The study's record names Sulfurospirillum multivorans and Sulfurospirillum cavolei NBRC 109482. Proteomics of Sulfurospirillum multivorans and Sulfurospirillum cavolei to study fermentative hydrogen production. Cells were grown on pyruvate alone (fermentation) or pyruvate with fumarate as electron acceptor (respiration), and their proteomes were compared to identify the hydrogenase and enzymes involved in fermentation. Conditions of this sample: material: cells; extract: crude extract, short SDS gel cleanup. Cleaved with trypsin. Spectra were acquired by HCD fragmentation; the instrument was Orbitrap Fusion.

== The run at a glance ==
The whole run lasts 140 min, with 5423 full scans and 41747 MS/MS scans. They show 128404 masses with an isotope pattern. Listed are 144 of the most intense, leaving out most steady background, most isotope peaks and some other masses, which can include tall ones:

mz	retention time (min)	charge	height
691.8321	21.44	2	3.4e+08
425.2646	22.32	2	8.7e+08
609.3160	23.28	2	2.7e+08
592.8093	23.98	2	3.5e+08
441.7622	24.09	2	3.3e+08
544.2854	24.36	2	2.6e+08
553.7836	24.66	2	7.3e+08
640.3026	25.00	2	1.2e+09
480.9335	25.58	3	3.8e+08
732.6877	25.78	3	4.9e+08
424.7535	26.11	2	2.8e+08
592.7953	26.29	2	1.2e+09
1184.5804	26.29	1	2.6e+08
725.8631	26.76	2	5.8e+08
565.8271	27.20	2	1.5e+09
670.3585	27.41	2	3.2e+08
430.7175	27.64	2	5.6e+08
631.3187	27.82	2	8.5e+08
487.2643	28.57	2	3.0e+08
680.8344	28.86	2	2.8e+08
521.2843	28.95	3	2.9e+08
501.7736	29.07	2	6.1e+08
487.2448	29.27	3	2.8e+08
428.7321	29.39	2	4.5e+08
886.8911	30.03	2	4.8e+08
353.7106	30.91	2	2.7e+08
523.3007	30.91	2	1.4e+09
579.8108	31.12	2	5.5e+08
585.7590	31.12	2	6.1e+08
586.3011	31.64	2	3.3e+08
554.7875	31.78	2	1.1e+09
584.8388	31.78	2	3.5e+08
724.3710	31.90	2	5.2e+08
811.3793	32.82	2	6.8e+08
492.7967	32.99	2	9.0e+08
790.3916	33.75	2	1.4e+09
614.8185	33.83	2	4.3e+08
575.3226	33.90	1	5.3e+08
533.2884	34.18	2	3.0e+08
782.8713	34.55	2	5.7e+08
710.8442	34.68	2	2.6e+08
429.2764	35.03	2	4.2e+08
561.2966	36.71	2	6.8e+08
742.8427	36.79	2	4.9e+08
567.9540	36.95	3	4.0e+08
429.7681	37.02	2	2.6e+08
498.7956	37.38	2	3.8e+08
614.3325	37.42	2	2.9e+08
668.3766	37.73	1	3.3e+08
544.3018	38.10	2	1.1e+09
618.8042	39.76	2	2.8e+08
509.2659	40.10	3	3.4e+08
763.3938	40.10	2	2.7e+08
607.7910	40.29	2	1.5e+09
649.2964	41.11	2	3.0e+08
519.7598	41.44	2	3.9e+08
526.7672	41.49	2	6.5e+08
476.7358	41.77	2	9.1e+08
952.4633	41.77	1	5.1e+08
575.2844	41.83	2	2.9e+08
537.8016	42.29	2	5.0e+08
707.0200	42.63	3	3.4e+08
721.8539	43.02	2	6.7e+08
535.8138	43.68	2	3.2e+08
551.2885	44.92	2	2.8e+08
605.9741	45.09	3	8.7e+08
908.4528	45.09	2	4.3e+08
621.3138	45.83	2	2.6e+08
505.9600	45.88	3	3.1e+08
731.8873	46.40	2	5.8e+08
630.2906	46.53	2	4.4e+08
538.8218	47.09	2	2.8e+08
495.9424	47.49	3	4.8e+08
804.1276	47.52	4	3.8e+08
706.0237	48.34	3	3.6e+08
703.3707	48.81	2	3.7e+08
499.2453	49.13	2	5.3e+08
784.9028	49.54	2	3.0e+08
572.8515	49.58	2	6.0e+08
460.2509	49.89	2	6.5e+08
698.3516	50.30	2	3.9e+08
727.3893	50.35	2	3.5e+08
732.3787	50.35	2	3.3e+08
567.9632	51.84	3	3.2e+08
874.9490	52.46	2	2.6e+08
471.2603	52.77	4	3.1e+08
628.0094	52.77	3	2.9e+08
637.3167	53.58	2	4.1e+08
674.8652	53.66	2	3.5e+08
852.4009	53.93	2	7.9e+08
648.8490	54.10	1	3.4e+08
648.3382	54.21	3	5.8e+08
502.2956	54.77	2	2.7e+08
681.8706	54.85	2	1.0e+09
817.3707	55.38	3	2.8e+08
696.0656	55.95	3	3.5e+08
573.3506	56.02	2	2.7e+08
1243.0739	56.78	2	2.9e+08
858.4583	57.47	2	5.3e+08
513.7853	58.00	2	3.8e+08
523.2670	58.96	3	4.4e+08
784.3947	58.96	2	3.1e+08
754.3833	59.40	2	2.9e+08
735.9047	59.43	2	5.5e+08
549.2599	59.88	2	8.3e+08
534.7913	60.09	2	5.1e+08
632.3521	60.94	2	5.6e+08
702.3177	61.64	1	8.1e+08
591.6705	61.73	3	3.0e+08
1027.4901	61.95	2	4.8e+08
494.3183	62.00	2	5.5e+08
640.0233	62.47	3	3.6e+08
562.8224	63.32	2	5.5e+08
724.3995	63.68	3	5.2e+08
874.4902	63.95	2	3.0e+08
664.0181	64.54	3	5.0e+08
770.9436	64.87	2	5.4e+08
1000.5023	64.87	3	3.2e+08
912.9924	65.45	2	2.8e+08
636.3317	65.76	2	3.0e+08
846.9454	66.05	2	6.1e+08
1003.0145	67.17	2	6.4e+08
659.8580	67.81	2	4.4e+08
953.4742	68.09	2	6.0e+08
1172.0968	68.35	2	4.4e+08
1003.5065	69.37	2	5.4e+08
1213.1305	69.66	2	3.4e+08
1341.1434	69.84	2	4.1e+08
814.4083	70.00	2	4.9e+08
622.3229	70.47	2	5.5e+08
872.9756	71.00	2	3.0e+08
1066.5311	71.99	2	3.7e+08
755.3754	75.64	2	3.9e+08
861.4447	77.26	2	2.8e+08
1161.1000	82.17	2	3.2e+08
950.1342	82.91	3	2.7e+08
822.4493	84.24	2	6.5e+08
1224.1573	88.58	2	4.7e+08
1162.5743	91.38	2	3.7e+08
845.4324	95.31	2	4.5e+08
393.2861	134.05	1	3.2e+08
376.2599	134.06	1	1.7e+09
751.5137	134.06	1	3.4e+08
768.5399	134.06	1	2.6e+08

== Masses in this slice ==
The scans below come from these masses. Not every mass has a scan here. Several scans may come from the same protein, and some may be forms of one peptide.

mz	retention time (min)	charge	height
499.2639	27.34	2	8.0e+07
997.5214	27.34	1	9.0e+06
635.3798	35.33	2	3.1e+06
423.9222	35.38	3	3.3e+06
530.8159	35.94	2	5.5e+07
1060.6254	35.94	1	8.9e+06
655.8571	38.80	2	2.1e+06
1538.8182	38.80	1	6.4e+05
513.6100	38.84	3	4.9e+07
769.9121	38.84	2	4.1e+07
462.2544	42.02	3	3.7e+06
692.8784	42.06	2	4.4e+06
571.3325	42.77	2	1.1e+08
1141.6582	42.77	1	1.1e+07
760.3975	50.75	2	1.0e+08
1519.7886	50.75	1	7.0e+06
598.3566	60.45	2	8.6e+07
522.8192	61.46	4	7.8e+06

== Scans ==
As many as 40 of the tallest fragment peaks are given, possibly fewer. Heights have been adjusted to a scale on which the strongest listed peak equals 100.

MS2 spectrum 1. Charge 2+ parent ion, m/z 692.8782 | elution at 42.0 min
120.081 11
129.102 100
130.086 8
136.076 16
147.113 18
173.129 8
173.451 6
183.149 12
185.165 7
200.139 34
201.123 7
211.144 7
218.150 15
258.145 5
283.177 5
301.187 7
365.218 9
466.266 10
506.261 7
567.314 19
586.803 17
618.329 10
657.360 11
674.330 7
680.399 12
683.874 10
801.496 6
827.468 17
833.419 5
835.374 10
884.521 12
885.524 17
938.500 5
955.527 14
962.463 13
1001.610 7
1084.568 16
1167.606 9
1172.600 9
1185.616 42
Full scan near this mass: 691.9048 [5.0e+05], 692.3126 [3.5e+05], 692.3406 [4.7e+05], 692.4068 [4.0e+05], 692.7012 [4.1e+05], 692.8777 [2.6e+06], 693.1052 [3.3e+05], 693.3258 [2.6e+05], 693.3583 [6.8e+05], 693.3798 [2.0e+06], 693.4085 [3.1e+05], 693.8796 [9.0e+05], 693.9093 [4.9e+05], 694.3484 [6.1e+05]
Top candidate: AKTEQFITTFAK
Conf.: confident, 99%
Could also be: none found
Peak labels: 120.081 = F immonium | 129.102 = y1-H2O+ | 130.086 = y1-NH3+ | 147.113 = y1+ | 200.139 = b2+ | 201.123 = y2-NH3+ | 218.150 = y2+ | 283.177 = b3-H2O+ | 301.187 = b3+ | 365.218 = y3+ | 466.266 = y4+ | 567.314 = y5+ | 657.360 = y11++ | 680.399 = y6+ | 683.874 = precursor-H2O++ | 827.468 = y7+ | 938.500 = y8-NH3+ | 955.527 = y8+ | 1084.568 = y9+ | 1167.606 = b10+ | 1185.616 = y10+

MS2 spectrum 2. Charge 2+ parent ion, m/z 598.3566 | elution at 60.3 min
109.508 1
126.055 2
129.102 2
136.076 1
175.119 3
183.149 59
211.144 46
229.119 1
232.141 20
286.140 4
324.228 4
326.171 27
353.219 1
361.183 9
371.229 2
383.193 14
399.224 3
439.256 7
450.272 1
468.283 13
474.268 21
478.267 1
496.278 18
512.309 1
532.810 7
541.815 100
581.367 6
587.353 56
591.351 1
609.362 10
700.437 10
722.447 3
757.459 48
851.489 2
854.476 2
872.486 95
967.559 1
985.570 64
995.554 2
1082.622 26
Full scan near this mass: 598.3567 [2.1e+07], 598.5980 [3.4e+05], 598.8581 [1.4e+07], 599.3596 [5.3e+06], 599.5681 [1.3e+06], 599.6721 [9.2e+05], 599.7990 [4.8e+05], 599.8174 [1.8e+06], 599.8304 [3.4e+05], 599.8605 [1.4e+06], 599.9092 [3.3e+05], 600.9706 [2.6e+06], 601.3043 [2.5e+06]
Top candidate: IPLDGIILEGR
Conf.: possible, 50%
Could also be: IPLDGIIIEGR [possible, 50%]
Leucine and isoleucine cannot be told apart here.
Peak labels for the leading candidate: 175.119 = y1+ | 183.149 = a2+ | 211.144 = b2+ | 229.119 = internal LD | 232.141 = y2+ | 286.140 = internal LDG | 324.228 = b3+ | 326.171 = internal PLD | 361.183 = y3+ | 383.193 = internal PLDG | 399.224 = internal LDGI | 439.256 = b4+ | 468.283 = a5+ | 474.268 = y4+ | 478.267 = b5-H2O+ | 496.278 = b5+ | 532.810 = y10-H2O++ | 541.815 = y10++ | 581.367 = a6+ | 587.353 = y5+ | 591.351 = b6-H2O+ | 609.362 = b6+ | 700.437 = y6+ | 722.447 = b7+ | 757.459 = y7+ | 854.476 = y8-H2O+ | 872.486 = y8+ | 967.559 = y9-H2O+ | 985.570 = y9+ | 1082.622 = y10+

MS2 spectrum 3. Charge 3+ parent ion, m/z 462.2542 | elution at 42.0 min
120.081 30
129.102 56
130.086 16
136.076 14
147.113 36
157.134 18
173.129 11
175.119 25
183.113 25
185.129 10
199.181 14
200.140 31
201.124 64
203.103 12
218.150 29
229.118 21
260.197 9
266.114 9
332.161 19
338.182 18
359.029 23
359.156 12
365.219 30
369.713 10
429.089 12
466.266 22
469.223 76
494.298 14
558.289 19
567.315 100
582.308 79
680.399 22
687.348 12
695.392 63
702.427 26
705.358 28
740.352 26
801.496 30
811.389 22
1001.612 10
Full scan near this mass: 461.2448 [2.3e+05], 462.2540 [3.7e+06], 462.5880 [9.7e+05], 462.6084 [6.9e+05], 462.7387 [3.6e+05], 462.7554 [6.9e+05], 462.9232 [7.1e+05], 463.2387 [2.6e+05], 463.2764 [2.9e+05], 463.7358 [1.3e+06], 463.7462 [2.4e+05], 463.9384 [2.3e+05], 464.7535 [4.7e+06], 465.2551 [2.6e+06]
The same neutral mass as scan 1, at another charge and at about the same time. Shared peaks include that scan's b2+, y1+, y2+, y3+, y4+, y5+ and y6+.
Top candidate: AKTEQFITTFAK
Conf.: confident, 99%
Could also be: none found
Peak labels: 120.081 = F immonium | 129.102 = y1-H2O+ | 130.086 = y1-NH3+ | 147.113 = y1+ | 183.113 = y3++ | 200.140 = b2+ | 201.124 = y2-NH3+ | 203.103 = internal TT | 218.150 = y2+ | 359.156 = internal TEQ | 365.219 = y3+ | 466.266 = y4+ | 558.289 = b5+ | 567.315 = y5+ | 680.399 = y6+ | 687.348 = b6-H2O+ | 705.358 = b6+

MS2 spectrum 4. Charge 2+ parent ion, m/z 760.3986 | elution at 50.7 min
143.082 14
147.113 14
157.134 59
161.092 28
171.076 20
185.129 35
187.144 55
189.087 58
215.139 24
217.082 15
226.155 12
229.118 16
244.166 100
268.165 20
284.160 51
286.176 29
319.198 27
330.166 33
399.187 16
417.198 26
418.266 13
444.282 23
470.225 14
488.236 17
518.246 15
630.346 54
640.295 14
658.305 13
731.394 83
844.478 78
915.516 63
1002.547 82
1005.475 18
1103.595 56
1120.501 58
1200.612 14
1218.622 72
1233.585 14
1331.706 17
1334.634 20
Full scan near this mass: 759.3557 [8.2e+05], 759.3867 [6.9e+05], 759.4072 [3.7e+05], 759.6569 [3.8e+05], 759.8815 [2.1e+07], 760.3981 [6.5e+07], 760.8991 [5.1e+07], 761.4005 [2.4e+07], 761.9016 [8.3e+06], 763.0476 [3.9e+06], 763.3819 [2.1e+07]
Top candidate: STLDTSALTGESLPK
Conf.: confident, 99%
Could also be: none found
Peak labels: 147.113 = y1+ | 157.134 = internal AL-CO | 161.092 = a2+ | 171.076 = b2-H2O+ | 185.129 = internal AL | 187.144 = internal TL-CO | 189.087 = b2+ | 215.139 = internal TL | 217.082 = internal DT | 226.155 = y2-H2O+ | 229.118 = internal LD | 244.166 = y2+ | 268.165 = internal ALT-H2O | 284.160 = b3-H2O+ | 286.176 = internal ALT | 330.166 = internal TLD | 399.187 = b4-H2O+ | 417.198 = b4+ | 444.282 = y4+ | 518.246 = b5+ | 630.346 = y6+ | 658.305 = b7-H2O+ | 731.394 = y7+ | 844.478 = y8+ | 915.516 = y9+ | 1002.547 = y10+ | 1103.595 = y11+ | 1200.612 = y12-H2O+ | 1218.622 = y12+ | 1331.706 = y13+

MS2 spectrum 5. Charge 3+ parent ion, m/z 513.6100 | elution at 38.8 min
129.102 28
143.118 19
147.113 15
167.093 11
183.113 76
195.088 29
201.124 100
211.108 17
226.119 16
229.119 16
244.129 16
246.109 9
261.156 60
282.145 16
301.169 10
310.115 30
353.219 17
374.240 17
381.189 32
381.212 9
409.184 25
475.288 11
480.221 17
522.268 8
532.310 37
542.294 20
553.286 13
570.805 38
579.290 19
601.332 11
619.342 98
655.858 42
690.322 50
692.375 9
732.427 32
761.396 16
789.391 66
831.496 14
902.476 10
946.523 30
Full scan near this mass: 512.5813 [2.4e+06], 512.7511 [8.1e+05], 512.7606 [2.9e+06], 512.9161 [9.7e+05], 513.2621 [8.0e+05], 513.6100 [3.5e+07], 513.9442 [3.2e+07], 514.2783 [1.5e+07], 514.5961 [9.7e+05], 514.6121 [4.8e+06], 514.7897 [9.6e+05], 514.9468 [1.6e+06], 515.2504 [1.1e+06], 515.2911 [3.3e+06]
Top candidate: EVAVGHDVLSGTINK
Conf.: confident, 99%
Could also be: none found
Peak labels: 129.102 = y1-H2O+ | 147.113 = y1+ | 167.093 = internal GH-CO | 195.088 = internal GH | 201.124 = a2+ | 211.108 = b2-H2O+ | 229.119 = b2+ | 244.129 = y2-NH3+ | 246.109 = internal SGT | 261.156 = y2+ | 282.145 = b3-H2O+ | 301.169 = y6-H2O++ | 310.115 = internal GHD | 374.240 = y3+ | 381.212 = b4-H2O+ | 409.184 = internal VGHD | 475.288 = y4+ | 532.310 = y5+ | 542.294 = y10++ | 570.805 = y11++ | 601.332 = y6-H2O+ | 619.342 = y6+ | 655.858 = y13++ | 690.322 = b7-H2O+ | 732.427 = y7+ | 789.391 = b8-H2O+ | 831.496 = y8+ | 902.476 = b9-H2O+ | 946.523 = y9+

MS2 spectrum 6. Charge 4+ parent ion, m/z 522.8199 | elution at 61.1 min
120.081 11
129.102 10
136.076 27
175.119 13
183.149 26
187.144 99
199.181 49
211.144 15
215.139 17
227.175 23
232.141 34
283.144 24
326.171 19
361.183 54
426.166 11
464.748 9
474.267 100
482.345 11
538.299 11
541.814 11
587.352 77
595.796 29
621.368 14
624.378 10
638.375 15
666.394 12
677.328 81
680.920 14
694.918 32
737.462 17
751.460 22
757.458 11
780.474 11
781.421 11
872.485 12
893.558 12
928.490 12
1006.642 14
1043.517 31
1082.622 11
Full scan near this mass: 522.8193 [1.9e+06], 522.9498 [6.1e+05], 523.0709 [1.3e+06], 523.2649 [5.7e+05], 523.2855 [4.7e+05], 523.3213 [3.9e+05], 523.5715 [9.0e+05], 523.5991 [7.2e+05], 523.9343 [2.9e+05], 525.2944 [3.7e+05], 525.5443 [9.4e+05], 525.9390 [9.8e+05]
Top candidate: IIVRPGEKIPLDGIIIEGR
Conf.: possible, 50%
Could also be: IIVRPGEKIPLDGIILEGR [possible, 50%]
Leucine and isoleucine cannot be told apart here.
Peak labels for the leading candidate: 175.119 = y1+ | 183.149 = internal IP-CO | 199.181 = a2+ | 211.144 = internal IP | 227.175 = b2+ | 232.141 = y2+ | 326.171 = internal PLD | 361.183 = y3+ | 474.267 = y4+ | 482.345 = b4+ | 541.814 = y10++ | 587.352 = y5+ | 621.368 = y17+++ | 694.918 = b13++ | 751.460 = b14++ | 757.458 = y7+ | 872.485 = y8+ | 893.558 = b8+ | 1006.642 = b9+ | 1082.622 = y10+

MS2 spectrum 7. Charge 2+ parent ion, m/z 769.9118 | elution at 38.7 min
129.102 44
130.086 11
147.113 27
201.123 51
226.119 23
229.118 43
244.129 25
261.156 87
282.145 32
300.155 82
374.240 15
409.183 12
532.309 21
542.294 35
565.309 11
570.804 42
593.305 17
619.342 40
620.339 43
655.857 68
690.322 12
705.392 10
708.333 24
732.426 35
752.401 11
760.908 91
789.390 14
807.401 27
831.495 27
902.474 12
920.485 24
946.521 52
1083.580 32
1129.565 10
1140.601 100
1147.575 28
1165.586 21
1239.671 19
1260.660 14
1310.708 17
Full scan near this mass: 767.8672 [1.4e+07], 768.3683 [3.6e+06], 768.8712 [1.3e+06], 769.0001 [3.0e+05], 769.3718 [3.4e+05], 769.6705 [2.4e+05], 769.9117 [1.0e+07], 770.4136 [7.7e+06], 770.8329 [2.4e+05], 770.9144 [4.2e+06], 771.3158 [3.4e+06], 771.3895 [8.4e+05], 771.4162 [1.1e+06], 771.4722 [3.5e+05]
Same neutral mass as scan 5, at another charge and at about the same time. The peaks in common include that scan's y5+, y6+, y7+, y8+, y9+, y10++, y11++ and y13++.
Top candidate: EVAVGHDVLSGTINK
Conf.: confident, 99%
Could also be: none found
Peak labels: 129.102 = y1-H2O+ | 130.086 = y1-NH3+ | 147.113 = y1+ | 201.123 = a2+ | 229.118 = b2+ | 244.129 = y2-NH3+ | 261.156 = y2+ | 282.145 = b3-H2O+ | 300.155 = b3+ | 374.240 = y3+ | 409.183 = internal VGHD | 532.309 = y5+ | 542.294 = y10++ | 565.309 = a6+ | 570.804 = y11++ | 593.305 = b6+ | 619.342 = y6+ | 620.339 = y12++ | 655.857 = y13++ | 690.322 = b7-H2O+ | 705.392 = y14++ | 708.333 = b7+ | 732.426 = y7+ | 760.908 = precursor-H2O++ | 789.390 = b8-H2O+ | 807.401 = b8+ | 831.495 = y8+ | 902.474 = b9-H2O+ | 920.485 = b9+ | 946.521 = y9+ | 1083.580 = y10+ | 1140.601 = y11+ | 1147.575 = b12-H2O+ | 1165.586 = b12+ | 1239.671 = y12+ | 1260.660 = b13-H2O+ | 1310.708 = y13+

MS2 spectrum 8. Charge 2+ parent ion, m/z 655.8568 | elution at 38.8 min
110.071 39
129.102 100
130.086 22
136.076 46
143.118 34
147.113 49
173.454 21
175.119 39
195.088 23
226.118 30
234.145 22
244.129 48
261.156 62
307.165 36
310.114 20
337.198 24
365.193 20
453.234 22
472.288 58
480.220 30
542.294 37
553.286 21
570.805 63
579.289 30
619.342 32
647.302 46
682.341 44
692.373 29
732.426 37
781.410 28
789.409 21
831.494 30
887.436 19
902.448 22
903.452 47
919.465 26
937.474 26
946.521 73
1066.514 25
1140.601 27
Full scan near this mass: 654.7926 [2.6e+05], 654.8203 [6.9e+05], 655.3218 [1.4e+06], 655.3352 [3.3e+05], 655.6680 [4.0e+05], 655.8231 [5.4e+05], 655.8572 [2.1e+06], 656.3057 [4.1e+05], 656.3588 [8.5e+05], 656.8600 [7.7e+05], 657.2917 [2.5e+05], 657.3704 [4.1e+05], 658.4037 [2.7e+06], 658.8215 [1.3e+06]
Compared with scan 5, the neutral mass is about 228.11 Da lighter. The peaks in common include scan 5's y1+, y2+, y6+, y7+, y8+, y9+, y10++ and y11++.
Top candidate: AVGHDVLSGTINK
Conf.: confident, 99%
Could also be: none found
Peak labels: 110.071 = H immonium | 129.102 = y1-H2O+ | 130.086 = y1-NH3+ | 143.118 = a2+ | 147.113 = y1+ | 195.088 = internal GH | 244.129 = y2-NH3+ | 261.156 = y2+ | 310.114 = internal GHD | 337.198 = a4+ | 365.193 = b4+ | 480.220 = b5+ | 542.294 = y10++ | 570.805 = y11++ | 579.289 = b6+ | 619.342 = y6+ | 692.373 = b7+ | 732.426 = y7+ | 831.494 = y8+ | 919.465 = b10-H2O+ | 937.474 = b10+ | 946.521 = y9+ | 1140.601 = y11+

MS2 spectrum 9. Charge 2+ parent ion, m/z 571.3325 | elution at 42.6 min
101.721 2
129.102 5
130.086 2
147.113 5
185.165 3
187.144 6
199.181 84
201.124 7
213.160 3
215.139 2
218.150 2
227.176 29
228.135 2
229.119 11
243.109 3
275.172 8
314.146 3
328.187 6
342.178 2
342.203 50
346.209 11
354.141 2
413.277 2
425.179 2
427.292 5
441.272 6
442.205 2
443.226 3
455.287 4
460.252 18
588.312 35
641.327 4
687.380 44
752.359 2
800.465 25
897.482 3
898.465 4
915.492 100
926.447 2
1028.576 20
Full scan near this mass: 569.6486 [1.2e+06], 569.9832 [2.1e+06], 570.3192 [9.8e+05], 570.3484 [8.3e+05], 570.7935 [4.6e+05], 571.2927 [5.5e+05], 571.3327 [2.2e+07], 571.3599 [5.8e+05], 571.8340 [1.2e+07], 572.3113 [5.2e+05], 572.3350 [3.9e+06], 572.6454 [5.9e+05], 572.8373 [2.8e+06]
Top candidate: ILDLVQNAGAK
Conf.: confident, 99%
Could also be: none found
Peak labels: 129.102 = y1-H2O+ | 130.086 = y1-NH3+ | 147.113 = y1+ | 185.165 = internal LV-CO | 199.181 = a2+ | 201.124 = y2-NH3+ | 213.160 = internal LV | 218.150 = y2+ | 227.176 = b2+ | 228.135 = internal VQ | 229.119 = internal LD | 243.109 = internal QN | 275.172 = y3+ | 314.146 = internal QNA | 328.187 = internal DLV | 342.178 = internal VQN | 342.203 = b3+ | 346.209 = y4+ | 427.292 = a4+ | 441.272 = internal LDLV | 443.226 = y5-NH3+ | 455.287 = b4+ | 460.252 = y5+ | 588.312 = y6+ | 687.380 = y7+ | 800.465 = y8+ | 897.482 = y9-H2O+ | 898.465 = y9-NH3+ | 915.492 = y9+ | 1028.576 = y10+

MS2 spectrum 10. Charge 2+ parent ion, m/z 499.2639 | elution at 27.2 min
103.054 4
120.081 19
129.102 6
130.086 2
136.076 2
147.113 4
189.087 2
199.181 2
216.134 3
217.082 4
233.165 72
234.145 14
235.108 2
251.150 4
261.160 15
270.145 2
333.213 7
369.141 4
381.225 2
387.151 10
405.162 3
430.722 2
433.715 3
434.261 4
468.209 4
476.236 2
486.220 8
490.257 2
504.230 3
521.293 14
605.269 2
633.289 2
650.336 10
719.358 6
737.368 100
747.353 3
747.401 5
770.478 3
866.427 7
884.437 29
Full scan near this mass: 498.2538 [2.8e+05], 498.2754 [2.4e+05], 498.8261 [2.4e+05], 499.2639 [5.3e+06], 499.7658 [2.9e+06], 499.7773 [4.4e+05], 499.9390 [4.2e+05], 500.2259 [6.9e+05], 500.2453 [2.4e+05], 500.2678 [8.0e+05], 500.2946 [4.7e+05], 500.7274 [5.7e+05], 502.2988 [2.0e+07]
Top candidate: LFSESTVSK
Conf.: confident, 99%
Could also be: none found
Peak labels: 120.081 = F immonium | 129.102 = y1-H2O+ | 130.086 = y1-NH3+ | 147.113 = y1+ | 189.087 = internal ST | 216.134 = y2-H2O+ | 217.082 = internal SE | 233.165 = a2+ | 234.145 = y2+ | 235.108 = internal FS | 261.160 = b2+ | 333.213 = y3+ | 405.162 = internal SEST | 433.715 = y8-H2O++ | 434.261 = y4+ | 490.257 = precursor-H2O++ | 521.293 = y5+ | 650.336 = y6+ | 719.358 = y7-H2O+ | 737.368 = y7+ | 866.427 = y8-H2O+ | 884.437 = y8+

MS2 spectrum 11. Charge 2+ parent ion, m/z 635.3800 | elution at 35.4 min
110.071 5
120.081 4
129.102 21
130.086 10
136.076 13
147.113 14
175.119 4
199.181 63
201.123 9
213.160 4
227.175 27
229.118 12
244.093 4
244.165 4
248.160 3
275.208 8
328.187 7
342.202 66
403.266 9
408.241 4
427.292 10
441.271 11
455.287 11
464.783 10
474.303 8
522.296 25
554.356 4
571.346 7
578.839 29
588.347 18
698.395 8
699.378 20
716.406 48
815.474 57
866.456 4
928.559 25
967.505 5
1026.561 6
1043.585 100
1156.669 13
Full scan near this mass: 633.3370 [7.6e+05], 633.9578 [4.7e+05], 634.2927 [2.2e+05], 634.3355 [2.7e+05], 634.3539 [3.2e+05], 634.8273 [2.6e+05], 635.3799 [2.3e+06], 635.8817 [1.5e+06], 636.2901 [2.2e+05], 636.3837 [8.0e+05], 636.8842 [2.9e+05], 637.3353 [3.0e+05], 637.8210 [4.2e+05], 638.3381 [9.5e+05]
Relative to scan 9, this peptide measures about 128.10 Da heavier. Recurring here: that scan's b2+, b3+, b4+ and y1+. Moved by the same mass: scan 9's y3+ to 403.266 (y4+ here), y4+ to 474.303 (y5+ here), y5+ to 588.347 (y6+ here), y6+ to 716.406 (y7+ here), y7+ to 815.474 (y8+ here).
Top candidate: ILDLVQNAGAKK
Conf.: confident, 99%
Could also be: none found
Peak labels: 129.102 = y1-H2O+ | 130.086 = y1-NH3+ | 147.113 = y1+ | 199.181 = a2+ | 201.123 = internal LD-CO | 213.160 = internal LV | 227.175 = b2+ | 229.118 = internal LD | 275.208 = y2+ | 328.187 = internal DLV | 342.202 = b3+ | 403.266 = y4+ | 408.241 = y8++ | 427.292 = a4+ | 441.271 = internal LDLV | 455.287 = b4+ | 464.783 = y9++ | 474.303 = y5+ | 522.296 = y10++ | 554.356 = b5+ | 578.839 = y11++ | 588.347 = y6+ | 699.378 = y7-NH3+ | 716.406 = y7+ | 815.474 = y8+ | 928.559 = y9+ | 1026.561 = y10-NH3+ | 1043.585 = y10+ | 1156.669 = y11+

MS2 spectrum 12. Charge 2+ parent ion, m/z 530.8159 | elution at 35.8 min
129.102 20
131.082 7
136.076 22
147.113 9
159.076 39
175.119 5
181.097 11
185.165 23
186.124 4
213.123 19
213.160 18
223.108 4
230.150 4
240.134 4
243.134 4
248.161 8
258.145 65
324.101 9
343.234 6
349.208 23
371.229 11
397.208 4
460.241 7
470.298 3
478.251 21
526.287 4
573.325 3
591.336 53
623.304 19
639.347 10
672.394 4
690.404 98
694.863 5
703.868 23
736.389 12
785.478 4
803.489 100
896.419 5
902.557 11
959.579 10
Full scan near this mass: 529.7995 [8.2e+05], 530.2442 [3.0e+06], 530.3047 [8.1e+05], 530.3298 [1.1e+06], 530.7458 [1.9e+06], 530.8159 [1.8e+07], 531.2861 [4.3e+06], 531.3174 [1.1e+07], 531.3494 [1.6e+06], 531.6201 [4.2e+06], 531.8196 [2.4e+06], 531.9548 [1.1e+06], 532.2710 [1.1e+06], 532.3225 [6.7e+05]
Top candidate: TGVIVIETTK
Conf.: confident, 99%
Could also be: none found
Peak labels: 129.102 = y1-H2O+ | 131.082 = a2+ | 147.113 = y1+ | 159.076 = b2+ | 185.165 = internal VI-CO | 213.160 = internal VI | 230.150 = a3+ | 240.134 = b3-H2O+ | 243.134 = internal IE | 248.161 = y2+ | 258.145 = b3+ | 343.234 = a4+ | 349.208 = y3+ | 371.229 = b4+ | 460.241 = y4-H2O+ | 470.298 = b5+ | 478.251 = y4+ | 573.325 = y5-H2O+ | 591.336 = y5+ | 672.394 = y6-H2O+ | 690.404 = y6+ | 785.478 = y7-H2O+ | 803.489 = y7+ | 902.557 = y8+ | 959.579 = y9+

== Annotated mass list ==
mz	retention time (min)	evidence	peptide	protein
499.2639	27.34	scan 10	LFSESTVSK	P-type Zn(2+) transporter (A0AA86E1Y7)
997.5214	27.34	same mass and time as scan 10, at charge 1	LFSESTVSK	P-type Zn(2+) transporter (A0AA86E1Y7)
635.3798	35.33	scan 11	ILDLVQNAGAKK	P-type Zn(2+) transporter (A0AA86E1Y7)
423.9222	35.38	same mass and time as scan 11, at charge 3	ILDLVQNAGAKK	P-type Zn(2+) transporter (A0AA86E1Y7)
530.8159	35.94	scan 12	TGVIVIETTK	P-type Zn(2+) transporter (A0AA86E1Y7)
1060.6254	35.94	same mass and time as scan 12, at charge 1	TGVIVIETTK	P-type Zn(2+) transporter (A0AA86E1Y7)
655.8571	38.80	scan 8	AVGHDVLSGTINK	P-type Zn(2+) transporter (A0AA86E1Y7)
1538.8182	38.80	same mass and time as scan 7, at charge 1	EVAVGHDVLSGTINK	P-type Zn(2+) transporter (A0AA86E1Y7)
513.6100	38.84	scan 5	EVAVGHDVLSGTINK	P-type Zn(2+) transporter (A0AA86E1Y7)
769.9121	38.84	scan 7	EVAVGHDVLSGTINK	P-type Zn(2+) transporter (A0AA86E1Y7)
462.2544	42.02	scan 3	AKTEQFITTFAK	P-type Zn(2+) transporter (A0AA86E1Y7)
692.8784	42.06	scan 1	AKTEQFITTFAK	P-type Zn(2+) transporter (A0AA86E1Y7)
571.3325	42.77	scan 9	ILDLVQNAGAK	P-type Zn(2+) transporter (A0AA86E1Y7)
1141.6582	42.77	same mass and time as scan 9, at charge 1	ILDLVQNAGAK	P-type Zn(2+) transporter (A0AA86E1Y7)
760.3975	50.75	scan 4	STLDTSALTGESLPK	P-type Zn(2+) transporter (A0AA86E1Y7)
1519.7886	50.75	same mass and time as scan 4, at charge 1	STLDTSALTGESLPK	P-type Zn(2+) transporter (A0AA86E1Y7)
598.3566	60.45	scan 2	IPLDGIILEGR (I or L uncertain)	P-type Zn(2+) transporter (A0AA86E1Y7)
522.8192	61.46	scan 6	IIVRPGEKIPLDGIIIEGR (I or L uncertain)	P-type Zn(2+) transporter (A0AA86E1Y7)

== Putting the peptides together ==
- Scans 1, 2, 3, 4, 5, 6, 7, 8, 9, 10, 11 and 12: 10 peptides of P-type Zn(2+) transporter (SMUL_1016, A0AA86E1Y7). These scans cover residues 189-280 of its 663 residues.